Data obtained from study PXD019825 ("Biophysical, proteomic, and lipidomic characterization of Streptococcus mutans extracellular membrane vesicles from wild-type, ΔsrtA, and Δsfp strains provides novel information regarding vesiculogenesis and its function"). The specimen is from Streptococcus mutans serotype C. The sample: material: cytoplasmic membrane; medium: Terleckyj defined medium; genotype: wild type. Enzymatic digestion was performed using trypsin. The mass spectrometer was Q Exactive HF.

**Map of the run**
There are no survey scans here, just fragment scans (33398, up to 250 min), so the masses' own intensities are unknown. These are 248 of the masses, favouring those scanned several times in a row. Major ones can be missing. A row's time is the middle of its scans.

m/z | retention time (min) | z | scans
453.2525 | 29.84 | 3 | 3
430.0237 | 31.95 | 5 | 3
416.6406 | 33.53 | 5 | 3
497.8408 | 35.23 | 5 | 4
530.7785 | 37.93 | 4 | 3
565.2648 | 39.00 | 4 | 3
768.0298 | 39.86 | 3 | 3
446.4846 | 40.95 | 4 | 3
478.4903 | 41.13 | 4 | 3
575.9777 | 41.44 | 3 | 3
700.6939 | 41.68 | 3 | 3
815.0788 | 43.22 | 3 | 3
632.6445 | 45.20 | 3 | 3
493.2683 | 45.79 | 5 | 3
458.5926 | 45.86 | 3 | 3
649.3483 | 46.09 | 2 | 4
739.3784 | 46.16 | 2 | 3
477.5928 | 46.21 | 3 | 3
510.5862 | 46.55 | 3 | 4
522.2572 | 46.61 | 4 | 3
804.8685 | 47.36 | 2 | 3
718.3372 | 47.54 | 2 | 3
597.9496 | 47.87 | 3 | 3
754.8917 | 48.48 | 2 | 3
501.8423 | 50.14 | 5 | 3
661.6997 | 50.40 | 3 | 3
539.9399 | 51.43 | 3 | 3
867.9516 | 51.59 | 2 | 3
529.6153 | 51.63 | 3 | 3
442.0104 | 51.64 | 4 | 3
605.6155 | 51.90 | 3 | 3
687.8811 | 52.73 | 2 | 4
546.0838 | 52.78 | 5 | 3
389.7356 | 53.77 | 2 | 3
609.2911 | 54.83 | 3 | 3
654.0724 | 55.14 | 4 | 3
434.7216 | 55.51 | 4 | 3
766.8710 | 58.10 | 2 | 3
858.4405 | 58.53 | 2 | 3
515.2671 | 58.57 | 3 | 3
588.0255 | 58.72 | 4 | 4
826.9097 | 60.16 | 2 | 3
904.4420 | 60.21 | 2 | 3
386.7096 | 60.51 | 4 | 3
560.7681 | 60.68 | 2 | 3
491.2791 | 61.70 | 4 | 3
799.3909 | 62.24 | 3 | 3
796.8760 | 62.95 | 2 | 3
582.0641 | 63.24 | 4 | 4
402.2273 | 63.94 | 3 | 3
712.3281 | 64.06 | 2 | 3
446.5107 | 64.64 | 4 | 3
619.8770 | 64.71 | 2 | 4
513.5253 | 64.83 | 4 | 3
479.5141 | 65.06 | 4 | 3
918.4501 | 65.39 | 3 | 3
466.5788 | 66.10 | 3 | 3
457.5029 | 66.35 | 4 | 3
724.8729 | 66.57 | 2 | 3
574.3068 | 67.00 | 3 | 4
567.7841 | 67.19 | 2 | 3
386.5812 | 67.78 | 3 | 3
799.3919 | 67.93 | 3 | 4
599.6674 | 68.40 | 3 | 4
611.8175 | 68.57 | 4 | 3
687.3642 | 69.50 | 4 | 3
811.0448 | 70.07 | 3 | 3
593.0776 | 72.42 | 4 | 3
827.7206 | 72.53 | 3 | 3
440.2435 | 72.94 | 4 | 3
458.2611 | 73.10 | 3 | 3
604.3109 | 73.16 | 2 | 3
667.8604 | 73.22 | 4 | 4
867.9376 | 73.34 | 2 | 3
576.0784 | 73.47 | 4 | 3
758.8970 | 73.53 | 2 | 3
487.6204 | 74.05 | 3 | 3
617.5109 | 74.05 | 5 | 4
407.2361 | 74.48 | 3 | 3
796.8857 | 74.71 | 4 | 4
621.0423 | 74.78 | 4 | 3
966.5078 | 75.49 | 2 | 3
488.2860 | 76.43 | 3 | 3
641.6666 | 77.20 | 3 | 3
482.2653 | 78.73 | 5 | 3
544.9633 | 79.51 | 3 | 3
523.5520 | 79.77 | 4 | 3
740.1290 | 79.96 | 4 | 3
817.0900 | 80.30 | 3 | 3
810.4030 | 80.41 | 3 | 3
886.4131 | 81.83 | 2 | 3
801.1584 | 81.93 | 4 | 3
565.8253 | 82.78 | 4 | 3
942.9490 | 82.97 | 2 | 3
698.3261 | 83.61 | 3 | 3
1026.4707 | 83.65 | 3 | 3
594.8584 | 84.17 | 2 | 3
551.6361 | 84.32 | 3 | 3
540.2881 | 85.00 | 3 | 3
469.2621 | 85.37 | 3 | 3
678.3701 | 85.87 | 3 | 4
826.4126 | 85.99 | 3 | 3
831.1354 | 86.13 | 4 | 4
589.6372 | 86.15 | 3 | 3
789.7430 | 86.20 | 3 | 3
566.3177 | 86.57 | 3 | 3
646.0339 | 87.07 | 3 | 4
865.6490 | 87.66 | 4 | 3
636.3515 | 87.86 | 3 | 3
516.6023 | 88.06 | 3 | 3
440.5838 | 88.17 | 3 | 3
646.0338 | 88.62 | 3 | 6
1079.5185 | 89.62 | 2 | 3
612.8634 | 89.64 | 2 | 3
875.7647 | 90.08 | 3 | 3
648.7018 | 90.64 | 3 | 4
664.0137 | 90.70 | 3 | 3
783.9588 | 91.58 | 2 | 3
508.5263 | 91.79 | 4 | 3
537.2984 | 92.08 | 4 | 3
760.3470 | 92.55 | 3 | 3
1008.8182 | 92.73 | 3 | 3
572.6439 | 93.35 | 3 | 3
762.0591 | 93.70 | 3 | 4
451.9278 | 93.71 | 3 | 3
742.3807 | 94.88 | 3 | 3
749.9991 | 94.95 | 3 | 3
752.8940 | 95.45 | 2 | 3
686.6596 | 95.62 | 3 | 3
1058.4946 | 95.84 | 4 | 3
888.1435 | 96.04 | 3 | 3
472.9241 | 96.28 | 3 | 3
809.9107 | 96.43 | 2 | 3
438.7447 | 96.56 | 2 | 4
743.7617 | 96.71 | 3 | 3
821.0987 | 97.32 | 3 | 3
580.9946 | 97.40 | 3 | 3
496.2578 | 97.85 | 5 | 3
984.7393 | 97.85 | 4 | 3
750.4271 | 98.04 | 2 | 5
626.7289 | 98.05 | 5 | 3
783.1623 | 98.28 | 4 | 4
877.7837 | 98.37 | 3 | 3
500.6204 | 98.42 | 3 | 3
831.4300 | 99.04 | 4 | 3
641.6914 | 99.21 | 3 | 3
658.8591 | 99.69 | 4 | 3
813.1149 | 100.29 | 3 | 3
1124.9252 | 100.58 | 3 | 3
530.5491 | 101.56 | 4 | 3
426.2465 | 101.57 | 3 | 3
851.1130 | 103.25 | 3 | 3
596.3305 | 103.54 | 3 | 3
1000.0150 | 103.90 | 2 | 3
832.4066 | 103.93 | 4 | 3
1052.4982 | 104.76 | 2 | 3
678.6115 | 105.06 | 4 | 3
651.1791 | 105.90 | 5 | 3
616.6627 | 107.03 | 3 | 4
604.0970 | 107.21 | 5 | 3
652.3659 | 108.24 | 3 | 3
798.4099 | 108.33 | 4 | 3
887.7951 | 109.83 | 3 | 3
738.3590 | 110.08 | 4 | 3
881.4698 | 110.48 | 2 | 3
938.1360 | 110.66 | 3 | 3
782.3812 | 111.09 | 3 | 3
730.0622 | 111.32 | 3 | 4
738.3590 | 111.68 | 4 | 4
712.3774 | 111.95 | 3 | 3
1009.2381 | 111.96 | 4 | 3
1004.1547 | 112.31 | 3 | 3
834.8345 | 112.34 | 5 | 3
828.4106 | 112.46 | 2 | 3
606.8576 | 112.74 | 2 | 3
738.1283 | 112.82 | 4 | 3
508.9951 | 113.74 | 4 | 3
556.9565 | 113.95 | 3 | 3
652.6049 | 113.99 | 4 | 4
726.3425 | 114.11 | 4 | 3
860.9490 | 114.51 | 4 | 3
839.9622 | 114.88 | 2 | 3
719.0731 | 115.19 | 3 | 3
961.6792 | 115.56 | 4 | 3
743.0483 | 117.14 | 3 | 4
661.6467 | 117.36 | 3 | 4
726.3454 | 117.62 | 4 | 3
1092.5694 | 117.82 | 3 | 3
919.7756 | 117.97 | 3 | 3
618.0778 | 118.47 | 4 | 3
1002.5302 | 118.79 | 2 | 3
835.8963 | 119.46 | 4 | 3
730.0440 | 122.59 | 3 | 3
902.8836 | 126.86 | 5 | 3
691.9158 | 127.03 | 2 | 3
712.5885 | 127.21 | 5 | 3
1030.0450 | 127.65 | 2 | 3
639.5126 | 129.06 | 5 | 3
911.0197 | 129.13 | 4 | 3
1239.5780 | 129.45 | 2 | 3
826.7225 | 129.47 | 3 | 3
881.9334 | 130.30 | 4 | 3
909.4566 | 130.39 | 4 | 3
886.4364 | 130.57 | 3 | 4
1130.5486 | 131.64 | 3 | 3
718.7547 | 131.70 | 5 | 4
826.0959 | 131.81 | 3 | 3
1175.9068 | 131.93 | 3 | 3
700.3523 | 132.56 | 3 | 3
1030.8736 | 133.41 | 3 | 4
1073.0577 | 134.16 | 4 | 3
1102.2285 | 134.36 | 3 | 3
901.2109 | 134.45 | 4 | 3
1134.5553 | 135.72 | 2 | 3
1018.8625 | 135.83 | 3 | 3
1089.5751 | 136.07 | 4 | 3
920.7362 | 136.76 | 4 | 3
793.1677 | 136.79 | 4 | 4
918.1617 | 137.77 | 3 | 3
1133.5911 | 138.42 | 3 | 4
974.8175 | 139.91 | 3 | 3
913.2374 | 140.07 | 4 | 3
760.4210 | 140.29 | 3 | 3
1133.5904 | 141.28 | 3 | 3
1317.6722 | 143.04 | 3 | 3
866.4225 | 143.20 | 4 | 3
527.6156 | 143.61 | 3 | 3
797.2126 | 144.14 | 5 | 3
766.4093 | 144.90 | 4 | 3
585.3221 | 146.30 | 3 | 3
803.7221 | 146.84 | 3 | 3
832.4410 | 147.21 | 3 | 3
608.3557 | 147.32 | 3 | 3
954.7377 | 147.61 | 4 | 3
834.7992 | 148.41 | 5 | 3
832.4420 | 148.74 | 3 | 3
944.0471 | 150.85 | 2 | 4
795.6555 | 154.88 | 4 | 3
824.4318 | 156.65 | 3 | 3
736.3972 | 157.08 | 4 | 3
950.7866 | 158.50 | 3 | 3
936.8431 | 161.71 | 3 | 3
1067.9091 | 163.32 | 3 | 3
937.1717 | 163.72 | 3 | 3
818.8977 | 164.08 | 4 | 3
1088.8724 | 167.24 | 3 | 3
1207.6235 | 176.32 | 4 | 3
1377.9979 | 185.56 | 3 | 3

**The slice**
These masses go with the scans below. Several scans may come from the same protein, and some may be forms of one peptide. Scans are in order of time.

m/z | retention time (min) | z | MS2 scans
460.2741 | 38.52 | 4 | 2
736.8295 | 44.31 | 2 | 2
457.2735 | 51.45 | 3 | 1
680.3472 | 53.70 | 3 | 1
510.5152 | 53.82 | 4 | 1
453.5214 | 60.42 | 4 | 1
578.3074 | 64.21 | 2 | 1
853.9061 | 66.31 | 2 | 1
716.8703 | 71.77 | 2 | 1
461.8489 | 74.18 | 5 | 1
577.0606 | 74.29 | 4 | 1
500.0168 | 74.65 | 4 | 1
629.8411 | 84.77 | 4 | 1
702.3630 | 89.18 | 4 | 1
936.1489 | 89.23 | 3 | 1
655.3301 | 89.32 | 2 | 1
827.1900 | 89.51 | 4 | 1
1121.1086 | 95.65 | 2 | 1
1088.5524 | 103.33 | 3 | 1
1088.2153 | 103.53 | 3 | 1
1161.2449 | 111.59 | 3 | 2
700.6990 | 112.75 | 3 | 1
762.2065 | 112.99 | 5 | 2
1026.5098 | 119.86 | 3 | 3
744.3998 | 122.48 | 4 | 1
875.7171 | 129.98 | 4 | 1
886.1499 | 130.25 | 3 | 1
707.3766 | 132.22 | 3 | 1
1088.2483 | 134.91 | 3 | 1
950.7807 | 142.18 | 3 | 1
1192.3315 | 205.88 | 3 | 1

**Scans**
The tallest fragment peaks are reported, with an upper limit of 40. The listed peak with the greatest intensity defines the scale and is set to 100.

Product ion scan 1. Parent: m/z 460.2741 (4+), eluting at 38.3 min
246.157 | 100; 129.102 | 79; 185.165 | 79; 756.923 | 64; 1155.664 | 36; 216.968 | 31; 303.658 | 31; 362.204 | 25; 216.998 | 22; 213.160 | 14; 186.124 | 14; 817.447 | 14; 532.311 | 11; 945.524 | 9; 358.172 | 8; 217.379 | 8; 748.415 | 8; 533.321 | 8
Proposed peptide: IVIN(+0.98)GGKPLKGEVAVSGAK (prob. 90%)
Protein: UDP-N-acetylglucosamine 1-carboxyvinyltransferase 2 (murA2, Q8DT24)
Labelled peaks: y1-H2O 129.102 | a2 185.165 | GK internal 186.124 | b2 213.160 | N(+0.98)GGK internal 358.172 | y4 362.204 | y6 532.311 | y16-NH3++ 748.415 | y16++ 756.923 | y9 817.447 | y12 1155.664

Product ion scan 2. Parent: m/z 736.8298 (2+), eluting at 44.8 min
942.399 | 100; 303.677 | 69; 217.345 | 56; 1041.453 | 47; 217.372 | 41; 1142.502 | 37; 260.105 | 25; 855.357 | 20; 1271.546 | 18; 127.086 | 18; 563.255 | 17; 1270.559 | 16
Proposed peptide: AMGATVSYEGEAMR (prob. 99%)
Protein: UDP-N-acetylglucosamine 1-carboxyvinyltransferase 2 (murA2, Q8DT24)
Labelled peaks: b3 260.105 | y5 563.255 | y7 855.357 | y8 942.399 | y9 1041.453 | y10 1142.502 | y12 1270.559

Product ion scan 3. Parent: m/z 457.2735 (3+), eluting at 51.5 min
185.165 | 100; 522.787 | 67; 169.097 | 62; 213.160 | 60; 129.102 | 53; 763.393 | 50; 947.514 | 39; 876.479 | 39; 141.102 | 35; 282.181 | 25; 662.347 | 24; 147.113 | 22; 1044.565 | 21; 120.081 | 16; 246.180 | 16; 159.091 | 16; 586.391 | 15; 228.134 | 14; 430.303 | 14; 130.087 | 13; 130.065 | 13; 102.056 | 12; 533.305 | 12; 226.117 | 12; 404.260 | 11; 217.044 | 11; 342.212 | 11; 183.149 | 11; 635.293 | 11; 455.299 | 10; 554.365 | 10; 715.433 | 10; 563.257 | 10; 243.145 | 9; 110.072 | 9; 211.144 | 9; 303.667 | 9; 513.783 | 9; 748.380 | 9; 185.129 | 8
Proposed peptide: LVIPALTEETRK (prob. 99%)
Protein: Ribosome-recycling factor (frr, Q8DSY2)
Labelled peaks: E immonium 102.056 | y1-H2O 129.102 | y1-NH3 130.087 | PA-CO internal 141.102 | y1 147.113 | PA internal 169.097 | IP-CO internal 183.149 | AL internal 185.129 | a2 185.165 | IP internal 211.144 | b2 213.160 | IPA internal 282.181 | y3 404.260 | y9-H2O++ 513.783 | y9++ 522.787 | y4 533.305 | y5 662.347 | y6 763.393 | y7 876.479 | y8 947.514 | y9 1044.565
Likely interfering peptide: INKVVVEGVAIVK [z=3] - b2 228.134 | y2 246.180 | y4 430.303 | b4 455.299 | b5 554.365 | y6 586.391 | y7 715.433

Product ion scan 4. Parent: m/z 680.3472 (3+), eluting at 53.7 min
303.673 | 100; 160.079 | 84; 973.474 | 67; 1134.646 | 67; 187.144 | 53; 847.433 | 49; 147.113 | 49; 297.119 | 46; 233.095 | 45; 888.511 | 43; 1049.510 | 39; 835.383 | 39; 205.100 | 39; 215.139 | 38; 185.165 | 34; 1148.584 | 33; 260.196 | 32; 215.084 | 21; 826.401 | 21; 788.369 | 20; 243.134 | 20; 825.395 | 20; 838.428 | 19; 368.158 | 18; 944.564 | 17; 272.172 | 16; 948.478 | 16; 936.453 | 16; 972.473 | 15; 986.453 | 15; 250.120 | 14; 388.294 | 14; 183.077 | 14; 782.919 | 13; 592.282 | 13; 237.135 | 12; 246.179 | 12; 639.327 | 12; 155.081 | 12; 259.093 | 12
Proposed peptide: MTIEEDSVFVEKQDKLK (prob. 99%)
Protein: UDP-N-acetylglucosamine 1-carboxyvinyltransferase 2 (murA2, Q8DT24)
Labelled peaks: y1 147.113 | a2 205.100 | b2-H2O 215.084 | b2 233.095 | y2 260.196 | y3 388.294 | y13++ 782.919 | y14-H2O++ 838.428 | y14++ 847.433 | y7 888.511 | y9 1134.646

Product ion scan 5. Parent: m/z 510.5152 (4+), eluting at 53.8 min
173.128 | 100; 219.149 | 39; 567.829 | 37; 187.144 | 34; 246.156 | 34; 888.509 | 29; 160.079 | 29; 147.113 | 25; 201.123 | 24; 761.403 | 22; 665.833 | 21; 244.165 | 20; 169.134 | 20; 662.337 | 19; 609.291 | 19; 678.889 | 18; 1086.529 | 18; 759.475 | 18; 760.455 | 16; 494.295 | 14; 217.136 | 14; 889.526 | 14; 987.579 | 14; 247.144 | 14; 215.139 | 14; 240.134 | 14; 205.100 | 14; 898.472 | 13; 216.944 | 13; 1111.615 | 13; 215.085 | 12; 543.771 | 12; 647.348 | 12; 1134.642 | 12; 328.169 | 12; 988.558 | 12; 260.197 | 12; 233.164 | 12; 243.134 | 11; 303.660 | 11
Same neutral mass as scan 4, at another charge and at about the same time. Shared peaks include scan 4's y1, y2, y7 and y9.
Proposed peptide: MTIEEDSVFVEKQDKLK (prob. 90%)
Protein: UDP-N-acetylglucosamine 1-carboxyvinyltransferase 2 (murA2, Q8DT24)
Labelled peaks: y1 147.113 | a2 205.100 | b2-H2O 215.085 | y2 260.197 | b3-H2O 328.169 | y8++ 494.295 | y9++ 567.829 | y6 759.475 | y7 888.509 | y8 987.579 | y9 1134.642

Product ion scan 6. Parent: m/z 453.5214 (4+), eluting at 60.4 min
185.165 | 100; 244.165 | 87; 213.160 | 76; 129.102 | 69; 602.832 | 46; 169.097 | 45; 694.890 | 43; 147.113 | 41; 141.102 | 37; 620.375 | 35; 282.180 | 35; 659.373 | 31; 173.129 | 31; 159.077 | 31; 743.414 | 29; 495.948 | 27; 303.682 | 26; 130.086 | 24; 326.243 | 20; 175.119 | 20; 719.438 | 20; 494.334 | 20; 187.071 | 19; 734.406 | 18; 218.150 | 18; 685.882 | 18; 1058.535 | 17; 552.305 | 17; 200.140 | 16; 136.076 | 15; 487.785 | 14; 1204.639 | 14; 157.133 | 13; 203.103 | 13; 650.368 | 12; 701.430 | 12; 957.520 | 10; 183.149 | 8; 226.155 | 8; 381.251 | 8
Compared with scan 3, the neutral mass is about 441.26 Da heavier. Recurring here: scan 3's b2 and y1. Moved by the same mass, divided by the ion's charge: that scan's y9++ to 743.414 (y13++ here).
Proposed peptide: LVIPALTEETRKELAK (prob. 99%)
Protein: Ribosome-recycling factor (frr, Q8DSY2)
Labelled peaks: y1-H2O 129.102 | y1-NH3 130.086 | PA-CO internal 141.102 | y1 147.113 | PA internal 169.097 | a2 185.165 | y2-H2O 200.140 | b2 213.160 | y2 218.150 | IPA internal 282.180 | b3 326.243 | VIPA internal 381.251 | y8++ 487.785 | b5 494.334 | y13+++ 495.948 | y9++ 552.305 | y10++ 602.832 | y11-H2O++ 650.368 | y11++ 659.373 | y12-H2O++ 685.882 | y12++ 694.890 | y13-H2O++ 734.406 | y13++ 743.414

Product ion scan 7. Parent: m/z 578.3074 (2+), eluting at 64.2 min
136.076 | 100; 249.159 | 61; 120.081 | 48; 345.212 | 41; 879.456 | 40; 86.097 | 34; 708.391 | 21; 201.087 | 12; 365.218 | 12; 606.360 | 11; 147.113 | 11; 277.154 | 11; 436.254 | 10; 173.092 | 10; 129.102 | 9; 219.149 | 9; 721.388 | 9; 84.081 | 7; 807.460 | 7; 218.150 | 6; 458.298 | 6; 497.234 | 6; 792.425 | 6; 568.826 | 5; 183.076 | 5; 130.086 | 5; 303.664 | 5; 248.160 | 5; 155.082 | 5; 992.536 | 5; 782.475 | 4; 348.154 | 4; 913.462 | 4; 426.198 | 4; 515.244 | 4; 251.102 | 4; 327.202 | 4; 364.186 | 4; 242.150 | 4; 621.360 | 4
Proposed peptide: YLSADGLAFAK (prob. 99%)
Protein: Mannitol-1-phosphate 5-dehydrogenase (mtlD, Q02418)
Labelled peaks: K-NH3 immonium 84.081 | L/I immonium 86.097 | F immonium 120.081 | y1-H2O 129.102 | y1-NH3 130.086 | Y immonium 136.076 | y1 147.113 | y2 218.150 | GLA internal 242.150 | a2 249.159 | b2 277.154 | b3 364.186 | y3 365.218 | y4 436.254 | y6 606.360 | y7 721.388 | y8 792.425 | y9 879.456 | y10 992.536

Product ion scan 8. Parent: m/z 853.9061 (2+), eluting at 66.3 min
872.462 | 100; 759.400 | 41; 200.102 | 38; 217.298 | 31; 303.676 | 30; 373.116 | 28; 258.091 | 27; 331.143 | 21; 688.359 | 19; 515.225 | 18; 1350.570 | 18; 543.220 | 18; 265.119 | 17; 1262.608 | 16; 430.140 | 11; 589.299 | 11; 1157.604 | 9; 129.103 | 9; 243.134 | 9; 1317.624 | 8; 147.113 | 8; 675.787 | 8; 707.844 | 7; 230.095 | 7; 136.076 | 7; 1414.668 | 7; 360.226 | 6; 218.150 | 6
Proposed peptide: EYPC(+57.02)DGLIAVNDAAAK (prob. 99%)
Protein: PTS sugar transporter subunit IIB (IGS65_008840, A0AAX1K2C7)
Labelled peaks: y1-H2O 129.103 | Y immonium 136.076 | y1 147.113 | y2 218.150 | a2 265.119 | y4 360.226 | PC(+57.02)D internal 373.116 | PC(+57.02)DG internal 430.140 | PC(+57.02)DGL internal 543.220 | y6 589.299 | y7 688.359 | y14++ 707.844 | y8 759.400 | y12 1157.604 | y13 1317.624

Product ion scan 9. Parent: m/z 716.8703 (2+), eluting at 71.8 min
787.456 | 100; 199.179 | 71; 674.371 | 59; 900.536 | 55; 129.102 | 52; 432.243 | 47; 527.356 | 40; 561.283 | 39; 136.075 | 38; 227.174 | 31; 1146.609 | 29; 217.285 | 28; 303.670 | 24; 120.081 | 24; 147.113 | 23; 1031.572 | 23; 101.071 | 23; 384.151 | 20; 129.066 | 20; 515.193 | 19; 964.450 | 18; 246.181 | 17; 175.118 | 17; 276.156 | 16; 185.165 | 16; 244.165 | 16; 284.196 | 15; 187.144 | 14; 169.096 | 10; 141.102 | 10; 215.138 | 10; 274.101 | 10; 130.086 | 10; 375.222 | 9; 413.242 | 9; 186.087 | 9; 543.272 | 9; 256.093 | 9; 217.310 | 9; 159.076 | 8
Proposed peptide: GAGTDMIIIEGVEK (prob. 99%)
Protein: UDP-N-acetylglucosamine 1-carboxyvinyltransferase 2 (murA2, Q8DT24)
Labelled peaks: a2 101.071 | b2 129.066 | y1-H2O 129.102 | y1-NH3 130.086 | y1 147.113 | GT internal 159.076 | b3 186.087 | II-CO internal 199.179 | II internal 227.174 | GTD-H2O internal 256.093 | GTD internal 274.101 | y2 276.156 | y3 375.222 | b5-H2O 384.151 | IIEG internal 413.242 | y4 432.243 | b6-H2O 515.193 | y5-H2O 543.272 | y5 561.283 | y6 674.371 | y7 787.456 | y8 900.536 | y9 1031.572 | y10 1146.609

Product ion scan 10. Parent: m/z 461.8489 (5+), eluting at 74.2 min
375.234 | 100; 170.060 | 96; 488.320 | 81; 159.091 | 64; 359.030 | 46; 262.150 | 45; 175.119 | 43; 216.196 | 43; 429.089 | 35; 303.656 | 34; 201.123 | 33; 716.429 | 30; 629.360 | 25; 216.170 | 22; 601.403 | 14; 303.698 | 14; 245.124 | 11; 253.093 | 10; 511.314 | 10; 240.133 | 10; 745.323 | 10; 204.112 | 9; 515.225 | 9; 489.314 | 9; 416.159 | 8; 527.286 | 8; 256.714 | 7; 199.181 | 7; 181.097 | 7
Proposed peptide: WQFKENDLKVYHDIIISR picked at isotope +1 (prob. 85%)
Protein: Mannitol-1-phosphate 5-dehydrogenase (mtlD, Q02418)
Labelled peaks: W immonium 159.091 | y1 175.119 | IS internal 201.123 | y2-NH3 245.124 | HD internal 253.093 | y2 262.150 | y3 375.234 | YHD internal 416.159 | y4 488.320 | VYHD internal 515.225 | y5 601.403 | y6 716.429

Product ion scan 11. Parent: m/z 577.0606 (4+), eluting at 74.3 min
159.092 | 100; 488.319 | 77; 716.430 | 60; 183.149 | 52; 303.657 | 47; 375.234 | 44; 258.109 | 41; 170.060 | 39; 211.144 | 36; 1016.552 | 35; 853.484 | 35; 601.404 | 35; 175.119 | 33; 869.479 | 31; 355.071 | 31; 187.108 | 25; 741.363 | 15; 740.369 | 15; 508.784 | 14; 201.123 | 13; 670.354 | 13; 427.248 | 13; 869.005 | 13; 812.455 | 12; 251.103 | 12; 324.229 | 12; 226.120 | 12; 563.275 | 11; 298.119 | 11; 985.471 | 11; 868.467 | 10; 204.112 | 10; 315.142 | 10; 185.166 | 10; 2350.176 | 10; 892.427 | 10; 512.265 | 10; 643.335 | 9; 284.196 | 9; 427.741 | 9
Proposed peptide: WQFKENDLKVYHDIIISR picked at isotope +1 (prob. 90%)
Protein: Mannitol-1-phosphate 5-dehydrogenase (mtlD, Q02418)
Labelled peaks: W immonium 159.092 | y1 175.119 | IS internal 201.123 | b2-NH3 298.119 | b2 315.142 | y3 375.234 | y7++ 427.248 | y4 488.319 | y8++ 508.784 | y5 601.404 | y6 716.430 | y7 853.484 | y8 1016.552

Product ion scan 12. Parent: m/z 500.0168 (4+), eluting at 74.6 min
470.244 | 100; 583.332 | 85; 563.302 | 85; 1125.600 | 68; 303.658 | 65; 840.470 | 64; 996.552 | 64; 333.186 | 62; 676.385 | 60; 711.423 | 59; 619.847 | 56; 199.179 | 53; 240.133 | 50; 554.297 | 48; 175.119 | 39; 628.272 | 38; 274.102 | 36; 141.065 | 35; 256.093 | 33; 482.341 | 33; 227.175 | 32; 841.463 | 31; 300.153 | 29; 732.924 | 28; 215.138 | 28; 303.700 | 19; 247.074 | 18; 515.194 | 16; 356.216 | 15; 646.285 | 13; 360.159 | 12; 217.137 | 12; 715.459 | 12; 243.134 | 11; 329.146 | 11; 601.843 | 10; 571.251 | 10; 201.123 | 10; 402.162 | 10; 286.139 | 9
Relative to scan 9, this peptide measures about 564.31 Da heavier. Shifted by that mass: scan 9's y1 to 711.423 (y6 here), y2 to 840.470 (y7 here), y4 to 996.552 (y9 here), y5 to 1125.600 (y10 here).
Proposed peptide: GAGTDMIIIEGVEKLHGTR (prob. 99%)
Protein: UDP-N-acetylglucosamine 1-carboxyvinyltransferase 2 (murA2, Q8DT24)
Labelled peaks: y1 175.119 | II-CO internal 199.179 | IE-CO internal 215.138 | II internal 227.175 | IE internal 243.134 | DM internal 247.074 | GTD-H2O internal 256.093 | GTD internal 274.102 | EGV internal 286.139 | IEG internal 300.153 | y3 333.186 | y6++ 356.216 | DMI internal 360.159 | b5 402.162 | y4 470.244 | b6-H2O 515.194 | y10-H2O++ 554.297 | y10++ 563.302 | y5 583.332 | y11++ 619.847 | b7-H2O 628.272 | b7 646.285 | y12++ 676.385 | y6 711.423 | y13++ 732.924 | y7 840.470 | y9 996.552 | y10 1125.600

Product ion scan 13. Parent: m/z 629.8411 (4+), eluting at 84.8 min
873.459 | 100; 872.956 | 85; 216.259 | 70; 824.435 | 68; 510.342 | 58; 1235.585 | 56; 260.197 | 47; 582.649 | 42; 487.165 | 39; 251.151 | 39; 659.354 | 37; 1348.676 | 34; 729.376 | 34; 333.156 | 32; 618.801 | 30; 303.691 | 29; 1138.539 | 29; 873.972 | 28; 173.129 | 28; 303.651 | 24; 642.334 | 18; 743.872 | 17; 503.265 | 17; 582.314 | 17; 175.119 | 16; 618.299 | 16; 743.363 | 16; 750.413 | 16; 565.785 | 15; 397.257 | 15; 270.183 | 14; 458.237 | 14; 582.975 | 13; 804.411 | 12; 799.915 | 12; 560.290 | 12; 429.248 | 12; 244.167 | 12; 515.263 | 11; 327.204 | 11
Proposed peptide: FGQAVVGLPGGC(+57.02)DLGPRPIDLHLK (prob. 90%)
Protein: a variant or close relative of UDP-N-acetylglucosamine 1-carboxyvinyltransferase 2 (murA2, Q8DT24)
Labelled peaks: y2 260.197 | AVV internal 270.183 | AVVG internal 327.204 | b3 333.156 | y3 397.257 | PGGC(+57.02)D internal 487.165 | b5 503.265 | y4 510.342 | y16+++ 582.314 | b7-NH3 642.334 | b7 659.354 | y15++ 824.435 | y16++ 872.956 | y16++ iso1 873.459

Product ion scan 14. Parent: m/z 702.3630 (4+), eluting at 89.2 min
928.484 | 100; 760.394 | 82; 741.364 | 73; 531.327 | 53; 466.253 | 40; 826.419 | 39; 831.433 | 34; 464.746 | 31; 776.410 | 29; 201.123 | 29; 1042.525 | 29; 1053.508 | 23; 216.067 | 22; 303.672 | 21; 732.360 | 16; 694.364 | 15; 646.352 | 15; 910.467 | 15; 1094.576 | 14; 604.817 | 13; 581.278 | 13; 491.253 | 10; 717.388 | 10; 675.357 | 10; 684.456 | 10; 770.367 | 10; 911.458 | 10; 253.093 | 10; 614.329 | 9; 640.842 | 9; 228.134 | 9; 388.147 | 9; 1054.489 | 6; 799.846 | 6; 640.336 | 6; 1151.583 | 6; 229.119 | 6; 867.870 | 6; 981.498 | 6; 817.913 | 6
Proposed peptide: SSLKDIEHAINASDIGINPANDGSVIR (prob. 99%)
Protein: Ribosome-recycling factor (frr, Q8DSY2)
Labelled peaks: SL internal 201.123 | IN internal 228.134 | DI internal 229.119 | NASD internal 388.147 | y9++ 464.746 | b9++ 491.253 | y5 531.327 | b11++ 604.817 | b12++ 640.336 | b12++ iso1 640.842 | y6 646.352 | b14-H2O++ 732.360 | b14++ 741.364 | y7 760.394 | b16++ 826.419 | y8 831.433 | b8 910.467 | y9-NH3 911.458 | y9 928.484 | b9 981.498 | y10 1042.525 | b10 1094.576

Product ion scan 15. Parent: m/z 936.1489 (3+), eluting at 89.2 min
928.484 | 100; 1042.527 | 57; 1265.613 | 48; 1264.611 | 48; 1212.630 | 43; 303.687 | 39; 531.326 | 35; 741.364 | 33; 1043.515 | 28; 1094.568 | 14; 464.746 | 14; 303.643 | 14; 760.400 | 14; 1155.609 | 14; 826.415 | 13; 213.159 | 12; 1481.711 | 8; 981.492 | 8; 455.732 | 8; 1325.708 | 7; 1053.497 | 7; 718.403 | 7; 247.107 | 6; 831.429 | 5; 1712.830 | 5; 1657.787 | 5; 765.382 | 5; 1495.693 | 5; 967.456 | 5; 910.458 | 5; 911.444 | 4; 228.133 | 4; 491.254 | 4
The same neutral mass as scan 14, in a different charge state and at about the same time. Recurring here: scan 14's b14++, b16++, y5, y7, y8, y9, y9++ and y10.
Proposed peptide: SSLKDIEHAINASDIGINPANDGSVIR (prob. 90%)
Protein: Ribosome-recycling factor (frr, Q8DSY2)
Labelled peaks: VI internal 213.159 | IN internal 228.133 | b8++ 455.732 | y9++ 464.746 | b9++ 491.254 | y5 531.326 | b14++ 741.364 | y7 760.400 | b16++ 826.415 | y8 831.429 | b8 910.458 | y9-NH3 911.444 | y9 928.484 | b9 981.492 | y10 1042.527 | b10 1094.568 | y11 1155.609 | y12 1212.630 | y13 1325.708 | b14 1481.711 | y17 1712.830

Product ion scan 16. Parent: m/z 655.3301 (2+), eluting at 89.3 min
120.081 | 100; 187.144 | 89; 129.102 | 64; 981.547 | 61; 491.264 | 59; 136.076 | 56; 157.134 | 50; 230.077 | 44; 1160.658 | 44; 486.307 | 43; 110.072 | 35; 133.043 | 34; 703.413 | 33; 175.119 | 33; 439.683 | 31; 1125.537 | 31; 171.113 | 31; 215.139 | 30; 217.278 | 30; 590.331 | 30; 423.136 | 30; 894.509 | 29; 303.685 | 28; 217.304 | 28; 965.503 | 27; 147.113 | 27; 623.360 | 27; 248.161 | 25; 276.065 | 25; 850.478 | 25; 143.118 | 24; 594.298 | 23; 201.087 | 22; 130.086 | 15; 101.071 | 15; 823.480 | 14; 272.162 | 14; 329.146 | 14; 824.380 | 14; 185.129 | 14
Proposed peptide: IAC(+57.02)DFLVGWTK (prob. 90%)
Protein: phosphomevalonate kinase (IGS65_003510, A0AAX1K496)
Labelled peaks: F immonium 120.081 | y1-H2O 129.102 | y1-NH3 130.086 | C(cam) immonium 133.043 | y1 147.113 | a2 157.134 | b2 185.129 | y2 248.161 | C(+57.02)DF internal 423.136 | y4 491.264 | y5 590.331 | y6 703.413 | y7 850.478 | y8 965.503 | y9 1125.537

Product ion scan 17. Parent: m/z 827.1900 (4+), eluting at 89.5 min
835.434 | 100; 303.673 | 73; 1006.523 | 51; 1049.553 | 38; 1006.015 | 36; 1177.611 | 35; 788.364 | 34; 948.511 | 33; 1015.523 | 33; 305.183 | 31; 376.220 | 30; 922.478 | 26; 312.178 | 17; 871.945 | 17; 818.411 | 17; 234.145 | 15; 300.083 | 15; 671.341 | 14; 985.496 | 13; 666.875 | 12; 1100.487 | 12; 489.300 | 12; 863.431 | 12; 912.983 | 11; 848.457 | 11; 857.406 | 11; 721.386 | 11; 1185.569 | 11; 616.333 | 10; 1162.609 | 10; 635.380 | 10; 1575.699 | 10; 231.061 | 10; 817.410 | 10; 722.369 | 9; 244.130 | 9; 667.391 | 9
Proposed peptide: LSTEGKPLKGAHIYMDTVSVGATINTMIAASK picked at isotope +1 (prob. 90%)
Protein: UDP-N-acetylglucosamine 1-carboxyvinyltransferase 2 (murA2, Q8DT24)
Labelled peaks: y2 234.145 | SVG internal 244.130 | y3 305.183 | y4 376.220 | y5 489.300 | b6 616.333 | b13++ 666.875 | y7 721.386 | y8-H2O 817.410 | y8-NH3 818.411 | y8 835.434 | b17-H2O++ 912.983 | y9 948.511 | b19-H2O++ 1006.015 | b19-NH3++ 1006.523 | y10 1049.553 | y12 1177.611

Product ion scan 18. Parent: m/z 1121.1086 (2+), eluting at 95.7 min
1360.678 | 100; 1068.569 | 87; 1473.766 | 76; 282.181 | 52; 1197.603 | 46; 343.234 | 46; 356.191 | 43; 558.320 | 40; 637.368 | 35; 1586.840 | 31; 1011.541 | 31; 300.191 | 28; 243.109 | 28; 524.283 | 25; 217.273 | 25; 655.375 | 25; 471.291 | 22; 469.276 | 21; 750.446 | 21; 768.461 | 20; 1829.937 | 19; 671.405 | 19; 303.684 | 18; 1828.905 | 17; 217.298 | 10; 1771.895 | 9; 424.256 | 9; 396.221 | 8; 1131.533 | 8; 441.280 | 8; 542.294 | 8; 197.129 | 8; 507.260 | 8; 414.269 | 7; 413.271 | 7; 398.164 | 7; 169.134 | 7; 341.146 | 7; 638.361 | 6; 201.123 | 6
Proposed peptide: ISVLGGQIIYEGPNELSGAPVK (prob. 99%)
Protein: UDP-N-acetylglucosamine 1-carboxyvinyltransferase 2 (murA2, Q8DT24)
Labelled peaks: PV-CO internal 169.134 | PV internal 197.129 | b2 201.123 | GGQ internal 243.109 | b3-H2O 282.181 | b3 300.191 | PNE internal 341.146 | y3 343.234 | LGGQ internal 356.191 | EGPN internal 398.164 | b4 413.271 | y4 414.269 | y5 471.291 | y6 558.320 | b7-H2O 637.368 | b7 655.375 | y7 671.405 | b8-H2O 750.446 | b8 768.461 | y10 1011.541 | y11 1068.569 | y12 1197.603 | y13 1360.678 | y14 1473.766 | y15 1586.840 | y17 1771.895

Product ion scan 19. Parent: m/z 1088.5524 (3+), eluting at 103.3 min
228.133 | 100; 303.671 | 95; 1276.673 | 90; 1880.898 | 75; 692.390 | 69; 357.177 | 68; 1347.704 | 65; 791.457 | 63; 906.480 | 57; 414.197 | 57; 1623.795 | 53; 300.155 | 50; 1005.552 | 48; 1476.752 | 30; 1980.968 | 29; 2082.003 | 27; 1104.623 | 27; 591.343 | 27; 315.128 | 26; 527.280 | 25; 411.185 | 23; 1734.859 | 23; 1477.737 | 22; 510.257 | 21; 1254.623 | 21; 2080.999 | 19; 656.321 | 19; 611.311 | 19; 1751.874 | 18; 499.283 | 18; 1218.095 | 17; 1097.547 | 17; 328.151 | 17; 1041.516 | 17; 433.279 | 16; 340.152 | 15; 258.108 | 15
Proposed peptide: NIEGLEVGQEITVEQFEAGDVVDVTGTTKGK picked at isotope +1 (prob. 99%)
Protein: Large ribosomal subunit protein uL3 (rplC, Q8DS16)
Labelled peaks: b2 228.133 | QE internal 258.108 | IEG internal 300.155 | GQE internal 315.128 | b3-NH3 340.152 | b3 357.177 | b4 414.197 | y4 433.279 | a5 499.283 | b5-NH3 510.257 | b5 527.280 | y6 591.343 | b6 656.321 | y7 692.390 | y8 791.457 | y9 906.480 | y10 1005.552 | y21++ 1097.547 | y11 1104.623 | y24++ 1254.623 | y13 1276.673 | y14 1347.704 | y15 1476.752 | y16 1623.795 | y17-NH3 1734.859 | y17 1751.874 | y18 1880.898 | y20 2080.999 | y20 iso1 2082.003

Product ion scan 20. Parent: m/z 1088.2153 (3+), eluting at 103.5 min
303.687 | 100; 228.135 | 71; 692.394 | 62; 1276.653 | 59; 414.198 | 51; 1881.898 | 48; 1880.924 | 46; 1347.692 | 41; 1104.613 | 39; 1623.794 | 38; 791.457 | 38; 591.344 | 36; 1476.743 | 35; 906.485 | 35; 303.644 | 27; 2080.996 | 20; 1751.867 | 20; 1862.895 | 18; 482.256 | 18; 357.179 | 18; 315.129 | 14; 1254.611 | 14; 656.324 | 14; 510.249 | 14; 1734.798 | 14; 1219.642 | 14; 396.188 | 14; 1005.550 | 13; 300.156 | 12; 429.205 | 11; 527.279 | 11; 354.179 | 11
Proposed peptide: NIEGLEVGQEITVEQFEAGDVVDVTGTTKGK (prob. 99%)
Protein: Large ribosomal subunit protein uL3 (rplC, Q8DS16)
Labelled peaks: b2 228.135 | GQE internal 315.129 | b3 357.179 | b4-H2O 396.188 | b4 414.198 | b5-NH3 510.249 | b5 527.279 | y6 591.344 | b6 656.324 | y7 692.394 | y8 791.457 | y9 906.485 | y10 1005.550 | y11 1104.613 | y12 1219.642 | y24++ 1254.611 | y13 1276.653 | y14 1347.692 | y15 1476.743 | y16 1623.794 | y17 1751.867 | y18-H2O 1862.895 | y18 1880.924 | y20 2080.996

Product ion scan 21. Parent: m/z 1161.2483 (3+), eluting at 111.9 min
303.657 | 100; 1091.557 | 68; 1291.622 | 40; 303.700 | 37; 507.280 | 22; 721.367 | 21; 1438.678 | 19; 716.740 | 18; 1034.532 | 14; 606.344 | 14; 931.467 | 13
Proposed peptide: EFKNIEGLEVGQEITVEQFEAGDVVDVTGTTK (prob. 60%)
Protein: Large ribosomal subunit protein uL3 (rplC, Q8DS16), if the peptide is right
Labelled peaks: y5 507.280 | y6 606.344 | y7 721.367 | y10 1034.532 | y11 1091.557 | y13 1291.622 | y14 1438.678

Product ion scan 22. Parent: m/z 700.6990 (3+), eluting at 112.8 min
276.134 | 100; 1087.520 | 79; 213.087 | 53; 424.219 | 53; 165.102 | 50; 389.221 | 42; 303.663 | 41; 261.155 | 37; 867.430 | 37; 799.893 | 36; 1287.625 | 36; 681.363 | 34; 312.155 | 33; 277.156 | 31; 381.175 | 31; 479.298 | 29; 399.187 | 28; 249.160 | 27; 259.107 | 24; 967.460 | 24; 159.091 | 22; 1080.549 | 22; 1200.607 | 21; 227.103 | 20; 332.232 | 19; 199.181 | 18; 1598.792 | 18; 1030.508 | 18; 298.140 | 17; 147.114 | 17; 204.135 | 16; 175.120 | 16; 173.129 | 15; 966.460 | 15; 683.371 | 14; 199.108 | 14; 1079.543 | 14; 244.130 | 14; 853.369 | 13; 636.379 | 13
Proposed peptide: FQLLPDVSIGYWSDFKGK (prob. 99%)
Protein: PTS sugar transporter subunit IIB (IGS65_008840, A0AAX1K2C7)
Labelled peaks: y1 147.114 | W immonium 159.091 | y2 204.135 | PD internal 213.087 | b2-NH3 259.107 | b2 276.134 | PDV internal 312.155 | y3 332.232 | b3 389.221 | PDVS internal 399.187 | y4 479.298 | y6 681.363 | y14++ 799.893 | y7 867.430 | y8 1030.508 | y9 1087.520 | y10 1200.607 | y11 1287.625 | y14 1598.792

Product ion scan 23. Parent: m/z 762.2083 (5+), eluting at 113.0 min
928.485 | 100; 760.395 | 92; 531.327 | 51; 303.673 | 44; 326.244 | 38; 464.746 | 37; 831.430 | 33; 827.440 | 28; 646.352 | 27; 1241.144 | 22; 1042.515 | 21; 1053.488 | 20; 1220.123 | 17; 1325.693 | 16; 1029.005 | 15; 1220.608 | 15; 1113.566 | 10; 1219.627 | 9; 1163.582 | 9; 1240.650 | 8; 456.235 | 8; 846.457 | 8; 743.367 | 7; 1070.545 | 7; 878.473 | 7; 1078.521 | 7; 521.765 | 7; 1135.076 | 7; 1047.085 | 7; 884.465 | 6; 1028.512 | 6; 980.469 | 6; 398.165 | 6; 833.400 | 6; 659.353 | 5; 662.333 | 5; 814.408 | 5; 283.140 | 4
Proposed peptide: VLLVSPFDKSSLKDIEHAINASDIGINPANDGSVIR picked at isotope +2 (prob. 60%); else VLLVSPFDKSSLKDIEHAIN(+0.98)ASDIGINPANDGSVIR picked at isotope +1 (prob. 25%)
The 1 Da shift has two readings: isotope or deamidation.
Protein: Ribosome-recycling factor (frr, Q8DSY2)
Labelled peaks (best match): NPA internal 283.140 | b3 326.244 | PAND internal 398.165 | y9-NH3++ 456.235 | y9++ 464.746 | y10++ 521.765 | y5 531.327 | y6 646.352 | y7-NH3 743.367 | y7 760.395 | y8-NH3 814.408 | b23+++ 827.440 | y8 831.430 | y9 928.485 | b19++ 1047.085 | b23++ 1240.650 | b23++ iso1 1241.144

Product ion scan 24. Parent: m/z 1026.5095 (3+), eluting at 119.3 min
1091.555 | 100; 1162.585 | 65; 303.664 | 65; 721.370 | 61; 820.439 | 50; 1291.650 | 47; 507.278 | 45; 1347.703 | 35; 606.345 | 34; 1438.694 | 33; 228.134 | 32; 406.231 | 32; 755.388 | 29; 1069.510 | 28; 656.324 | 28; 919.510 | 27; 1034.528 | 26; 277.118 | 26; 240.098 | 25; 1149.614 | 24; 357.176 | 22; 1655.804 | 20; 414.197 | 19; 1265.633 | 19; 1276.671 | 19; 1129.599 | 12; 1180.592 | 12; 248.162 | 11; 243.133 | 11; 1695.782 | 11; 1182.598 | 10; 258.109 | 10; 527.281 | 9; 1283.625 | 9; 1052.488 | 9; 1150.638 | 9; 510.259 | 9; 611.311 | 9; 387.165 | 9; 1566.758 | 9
Against scan 20, the neutral mass is about 185.12 Da lighter. Shared peaks include that scan's b2, b3, b4, b5 and b6. Moved by the same mass: that scan's y6 to 406.231 (y4 here), y7 to 507.278 (y5 here), y8 to 606.345 (y6 here), y9 to 721.370 (y7 here), y10 to 820.439 (y8 here).
Proposed peptide: NIEGLEVGQEITVEQFEAGDVVDVTGTTK (prob. 99%)
Protein: Large ribosomal subunit protein uL3 (rplC, Q8DS16)
Labelled peaks: b2 228.134 | QE-H2O internal 240.098 | IE internal 243.133 | y2 248.162 | QE internal 258.109 | FE internal 277.118 | b3 357.176 | y4 406.231 | b4 414.197 | y5 507.278 | b5-NH3 510.259 | b5 527.281 | y6 606.345 | b6 656.324 | y7 721.370 | b7 755.388 | y8 820.439 | y9 919.510 | y10 1034.528 | b10-NH3 1052.488 | b10 1069.510 | y11 1091.555 | y12 1162.585 | b11 1182.598 | b12-H2O 1265.633 | b12 1283.625 | y13 1291.650 | y14 1438.694 | y15 1566.758 | y16 1695.782

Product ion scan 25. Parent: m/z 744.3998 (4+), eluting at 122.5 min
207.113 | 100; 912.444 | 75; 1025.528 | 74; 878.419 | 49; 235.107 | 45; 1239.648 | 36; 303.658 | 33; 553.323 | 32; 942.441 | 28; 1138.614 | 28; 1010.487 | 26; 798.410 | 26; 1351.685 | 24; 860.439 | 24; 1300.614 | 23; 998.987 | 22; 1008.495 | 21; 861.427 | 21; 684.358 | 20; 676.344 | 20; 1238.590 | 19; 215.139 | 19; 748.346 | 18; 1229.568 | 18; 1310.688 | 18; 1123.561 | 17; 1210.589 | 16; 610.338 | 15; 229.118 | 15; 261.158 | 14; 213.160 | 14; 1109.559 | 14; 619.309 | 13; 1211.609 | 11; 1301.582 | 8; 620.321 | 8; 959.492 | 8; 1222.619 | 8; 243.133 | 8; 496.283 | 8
Proposed peptide: TVIENAAREPEIIDIATLLNNMGAHIR (prob. 90%)
Protein: UDP-N-acetylglucosamine 1-carboxyvinyltransferase 2 (murA2, Q8DT24)
Labelled peaks: y5 553.323 | y6 684.358 | y7 798.410 | y8 912.444 | y9-NH3 1008.495 | y9 1025.528 | y10 1138.614 | b11 1210.589 | y11-NH3 1222.619 | y11 1239.648 | y12 1310.688

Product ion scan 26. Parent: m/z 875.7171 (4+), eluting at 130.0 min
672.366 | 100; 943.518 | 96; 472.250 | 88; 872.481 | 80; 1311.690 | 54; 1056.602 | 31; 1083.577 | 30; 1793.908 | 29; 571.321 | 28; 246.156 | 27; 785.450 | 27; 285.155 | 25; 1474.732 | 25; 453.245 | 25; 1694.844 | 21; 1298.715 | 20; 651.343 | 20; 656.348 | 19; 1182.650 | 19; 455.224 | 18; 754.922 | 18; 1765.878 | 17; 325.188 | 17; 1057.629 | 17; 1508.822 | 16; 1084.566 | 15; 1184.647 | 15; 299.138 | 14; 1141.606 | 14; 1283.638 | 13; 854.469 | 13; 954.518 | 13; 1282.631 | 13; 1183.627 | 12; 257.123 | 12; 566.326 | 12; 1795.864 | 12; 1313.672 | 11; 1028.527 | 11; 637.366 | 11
Proposed peptide: ANASLLDRIEVEYYGVPTPLNQLASITVPEAR (prob. 99%)
Protein: Ribosome-recycling factor (frr, Q8DSY2)
Labelled peaks: y2 246.156 | b3 257.123 | PLN internal 325.188 | PLNQ internal 453.245 | y4-NH3 455.224 | y4 472.250 | PLNQL internal 566.326 | y5 571.321 | PLNQLA internal 637.366 | PTPLNQ internal 651.343 | b12++ 656.348 | y6 672.366 | y14++ 754.922 | y7 785.450 | y8-H2O 854.469 | y8 872.481 | y9 943.518 | y10 1056.602 | b10 1083.577 | b11 1182.650 | y11 1184.647 | y12 1298.715 | b12 1311.690 | y14 1508.822 | b15 1694.844 | b16 1793.908

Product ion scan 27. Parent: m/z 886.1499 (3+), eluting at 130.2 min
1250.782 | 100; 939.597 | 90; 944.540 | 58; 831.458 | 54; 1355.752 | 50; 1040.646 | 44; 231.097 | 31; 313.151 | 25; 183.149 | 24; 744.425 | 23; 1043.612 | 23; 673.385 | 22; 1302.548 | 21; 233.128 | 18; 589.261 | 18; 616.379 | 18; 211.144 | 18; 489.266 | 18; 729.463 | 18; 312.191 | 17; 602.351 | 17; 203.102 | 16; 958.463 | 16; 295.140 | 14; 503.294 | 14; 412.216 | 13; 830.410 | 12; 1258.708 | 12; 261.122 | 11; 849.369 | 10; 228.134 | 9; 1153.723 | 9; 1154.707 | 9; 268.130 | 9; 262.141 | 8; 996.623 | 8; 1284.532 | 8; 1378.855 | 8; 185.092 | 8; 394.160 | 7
Proposed peptide: TSPYPGFATDLQQPITPLLLTAVGR (prob. 90%)
Protein: UDP-N-acetylglucosamine 1-carboxyvinyltransferase 2 (murA2, Q8DT24)
Labelled peaks: AVG internal 228.134 | b3-H2O 268.130 | PIT internal 312.191 | y5 503.294 | PGFATD internal 589.261 | y6 616.379 | y7 729.463 | y9 939.597 | y10 1040.646 | y11 1153.723 | y12 1250.782
Likely interfering peptide: TEYSFDSGSTNLPSQVLSAALNLDK [z=3] - b2 231.097 | y2 262.141 | b3 394.160 | y4 489.266 | y5 602.351 | y6 673.385 | y7 744.425 | y8 831.458 | y9 944.540 | y10 1043.612 | y12 1258.708 | b12 1302.548 | y13 1355.752

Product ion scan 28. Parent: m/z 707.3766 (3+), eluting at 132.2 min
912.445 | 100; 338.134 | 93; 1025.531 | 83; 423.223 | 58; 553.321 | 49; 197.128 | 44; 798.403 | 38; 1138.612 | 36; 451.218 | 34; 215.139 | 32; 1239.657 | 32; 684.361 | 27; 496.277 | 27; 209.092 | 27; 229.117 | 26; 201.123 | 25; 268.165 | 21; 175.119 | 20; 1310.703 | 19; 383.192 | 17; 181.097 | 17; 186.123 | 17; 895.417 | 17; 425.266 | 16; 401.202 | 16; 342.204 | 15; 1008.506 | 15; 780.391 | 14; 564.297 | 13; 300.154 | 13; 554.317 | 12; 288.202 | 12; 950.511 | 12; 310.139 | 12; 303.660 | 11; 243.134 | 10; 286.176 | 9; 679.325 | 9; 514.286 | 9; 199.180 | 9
Relative to scan 25, this peptide measures about 854.46 Da lighter. The peaks in common include scan 25's y5, y6, y7, y8, y9, y10, y11 and y12.
Proposed peptide: EPEIIDIATLLNNMGAHIR (prob. 99%)
Protein: UDP-N-acetylglucosamine 1-carboxyvinyltransferase 2 (murA2, Q8DT24)
Labelled peaks: y1 175.119 | TL-H2O internal 197.128 | ID-CO internal 201.123 | b2-H2O 209.092 | TL internal 215.139 | ID internal 229.117 | EI internal 243.134 | IAT-H2O internal 268.165 | IAT internal 286.176 | y2 288.202 | DIA internal 300.154 | b3-H2O 338.134 | IID internal 342.204 | DIAT internal 401.202 | y3 425.266 | b4-H2O 451.218 | y5 553.321 | b5-H2O 564.297 | b6-H2O 679.325 | y6 684.361 | y7 798.403 | y8-NH3 895.417 | y8 912.445 | y9-NH3 1008.506 | y9 1025.531 | y10 1138.612 | y11 1239.657 | y12 1310.703

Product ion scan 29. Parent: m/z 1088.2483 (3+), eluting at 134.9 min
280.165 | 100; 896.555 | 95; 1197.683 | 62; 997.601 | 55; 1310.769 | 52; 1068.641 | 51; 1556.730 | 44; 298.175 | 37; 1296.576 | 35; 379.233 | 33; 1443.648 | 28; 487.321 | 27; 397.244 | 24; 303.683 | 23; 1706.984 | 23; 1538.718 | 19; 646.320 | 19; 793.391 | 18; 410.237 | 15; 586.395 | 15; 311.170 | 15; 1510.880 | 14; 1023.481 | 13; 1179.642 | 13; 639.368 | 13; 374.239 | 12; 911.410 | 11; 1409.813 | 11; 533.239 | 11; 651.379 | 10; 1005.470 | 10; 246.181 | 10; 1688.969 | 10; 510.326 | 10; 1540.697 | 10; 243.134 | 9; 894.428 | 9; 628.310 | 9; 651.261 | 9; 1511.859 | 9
Proposed peptide: VGM(+15.99)TQIFTESGEFIPVTVIEATPNVVLQVK (prob. 99%)
Protein: Large ribosomal subunit protein uL3 (rplC, Q8DS16)
Labelled peaks: IE internal 243.134 | y2 246.181 | PVT-H2O internal 280.165 | PVT internal 298.175 | PNV internal 311.170 | y3 374.239 | PVTV internal 397.244 | PNVV internal 410.237 | y4 487.321 | PVTVI internal 510.326 | b5 533.239 | y5 586.395 | b6-H2O 628.310 | PVTVIE internal 639.368 | b6 646.320 | PNVVLQ internal 651.379 | b7 793.391 | y8 896.555 | y9 997.601 | b9-H2O 1005.470 | b9 1023.481 | y10 1068.641 | y11 1197.683 | b12 1296.576 | y12 1310.769 | b13 1443.648 | y14 1510.880 | b14-H2O 1538.718 | b14 1556.730

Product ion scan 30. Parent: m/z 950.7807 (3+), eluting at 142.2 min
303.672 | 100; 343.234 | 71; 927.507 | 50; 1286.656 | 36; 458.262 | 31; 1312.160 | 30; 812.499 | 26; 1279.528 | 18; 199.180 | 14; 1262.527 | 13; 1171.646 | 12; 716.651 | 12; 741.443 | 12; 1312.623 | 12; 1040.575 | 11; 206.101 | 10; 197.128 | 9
Proposed peptide: none found

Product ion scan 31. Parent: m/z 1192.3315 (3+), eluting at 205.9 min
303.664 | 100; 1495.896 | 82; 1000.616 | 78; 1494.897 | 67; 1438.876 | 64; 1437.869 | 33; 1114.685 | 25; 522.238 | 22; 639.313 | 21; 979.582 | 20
Proposed peptide: ENPQAVIDAVAETELITTAIGPNILPFIAQLIAK picked at isotope +1 (prob. 50%); else ENPQAVIDAVAETELITTAIGPN(+0.98)ILPFIAQLIAK (prob. 5%)
The 1 Da shift has two readings: isotope or deamidation.
Protein: Mannitol-1-phosphate 5-dehydrogenase (mtlD, Q02418), if the peptide is right
Labelled peaks (best match): b5-H2O 522.238 | b6 639.313 | y9 1000.616 | y13 1437.869 | y13 iso1 1438.876 | y14 1494.897 | y14 iso1 1495.896

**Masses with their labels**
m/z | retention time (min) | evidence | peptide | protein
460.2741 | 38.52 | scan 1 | IVIN(+0.98)GGKPLKGEVAVSGAK | murA2
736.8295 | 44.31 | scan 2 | AMGATVSYEGEAMR | murA2
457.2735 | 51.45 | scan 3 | LVIPALTEETRK | frr
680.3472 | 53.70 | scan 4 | MTIEEDSVFVEKQDKLK | murA2
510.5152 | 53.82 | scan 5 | MTIEEDSVFVEKQDKLK | murA2
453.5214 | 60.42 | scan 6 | LVIPALTEETRKELAK | frr
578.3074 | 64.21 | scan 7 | YLSADGLAFAK | mtlD
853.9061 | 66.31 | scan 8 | EYPC(+57.02)DGLIAVNDAAAK | PTS sugar transporter subunit IIB (A0AAX1K2C7)
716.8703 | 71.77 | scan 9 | GAGTDMIIIEGVEK | murA2
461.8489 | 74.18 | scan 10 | WQFKENDLKVYHDIIISR picked at isotope +1 | mtlD
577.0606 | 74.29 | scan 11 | WQFKENDLKVYHDIIISR picked at isotope +1 | mtlD
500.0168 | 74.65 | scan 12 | GAGTDMIIIEGVEKLHGTR | murA2
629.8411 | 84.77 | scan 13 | FGQAVVGLPGGC(+57.02)DLGPRPIDLHLK | a variant or close relative of murA2
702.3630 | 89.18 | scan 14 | SSLKDIEHAINASDIGINPANDGSVIR | frr
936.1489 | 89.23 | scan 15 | SSLKDIEHAINASDIGINPANDGSVIR | frr
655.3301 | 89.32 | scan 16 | IAC(+57.02)DFLVGWTK | phosphomevalonate kinase (A0AAX1K496)
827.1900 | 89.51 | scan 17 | LSTEGKPLKGAHIYMDTVSVGATINTMIAASK picked at isotope +1 | murA2
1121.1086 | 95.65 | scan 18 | ISVLGGQIIYEGPNELSGAPVK | murA2
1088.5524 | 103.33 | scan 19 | NIEGLEVGQEITVEQFEAGDVVDVTGTTKGK picked at isotope +1 | rplC
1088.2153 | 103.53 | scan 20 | NIEGLEVGQEITVEQFEAGDVVDVTGTTKGK | rplC
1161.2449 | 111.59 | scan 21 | EFKNIEGLEVGQEITVEQFEAGDVVDVTGTTK (uncertain) | rplC, if the peptide is right
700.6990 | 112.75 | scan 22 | FQLLPDVSIGYWSDFKGK | PTS sugar transporter subunit IIB (A0AAX1K2C7)
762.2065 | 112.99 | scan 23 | VLLVSPFDKSSLKDIEHAINASDIGINPANDGSVIR picked at isotope +2 (uncertain) | frr
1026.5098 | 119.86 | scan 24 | NIEGLEVGQEITVEQFEAGDVVDVTGTTK | rplC
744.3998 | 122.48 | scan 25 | TVIENAAREPEIIDIATLLNNMGAHIR | murA2
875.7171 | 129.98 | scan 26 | ANASLLDRIEVEYYGVPTPLNQLASITVPEAR | frr
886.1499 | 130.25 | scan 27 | TSPYPGFATDLQQPITPLLLTAVGR | murA2
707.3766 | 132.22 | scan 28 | EPEIIDIATLLNNMGAHIR | murA2
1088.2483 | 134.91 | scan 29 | VGM(+15.99)TQIFTESGEFIPVTVIEATPNVVLQVK | rplC
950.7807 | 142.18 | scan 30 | unknown | -
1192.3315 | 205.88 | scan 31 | ENPQAVIDAVAETELITTAIGPNILPFIAQLIAK picked at isotope +1 (uncertain) | mtlD, if the peptide is right

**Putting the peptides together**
- Scans 1, 2, 4, 5, 9, 12, 13, 17, 18, 25, 27 and 28: 11 peptides of UDP-N-acetylglucosamine 1-carboxyvinyltransferase 2 (murA2, Q8DT24) or of its close relatives.
- Scans 3, 6, 14, 15, 23 and 26: 5 peptides of Ribosome-recycling factor (frr, Q8DSY2). These scans cover residues 32-115 of its 185 residues.
- Scans 7, 10 and 11: 2 peptides of Mannitol-1-phosphate 5-dehydrogenase (mtlD, Q02418). These scans cover residues 140-150 and 264-281 of its 382 residues. Scan 31 may belong here too.
- Scans 8 and 22: 2 peptides of PTS sugar transporter subunit IIB (IGS65_008840, A0AAX1K2C7). These scans cover residues 24-39 and 144-161 of its 164 residues.
- Scans 19, 20, 24 and 29: 3 peptides of Large ribosomal subunit protein uL3 (rplC, Q8DS16). These scans cover residues 10-39 and 85-115 of its 208 residues. Scan 21 may belong here too.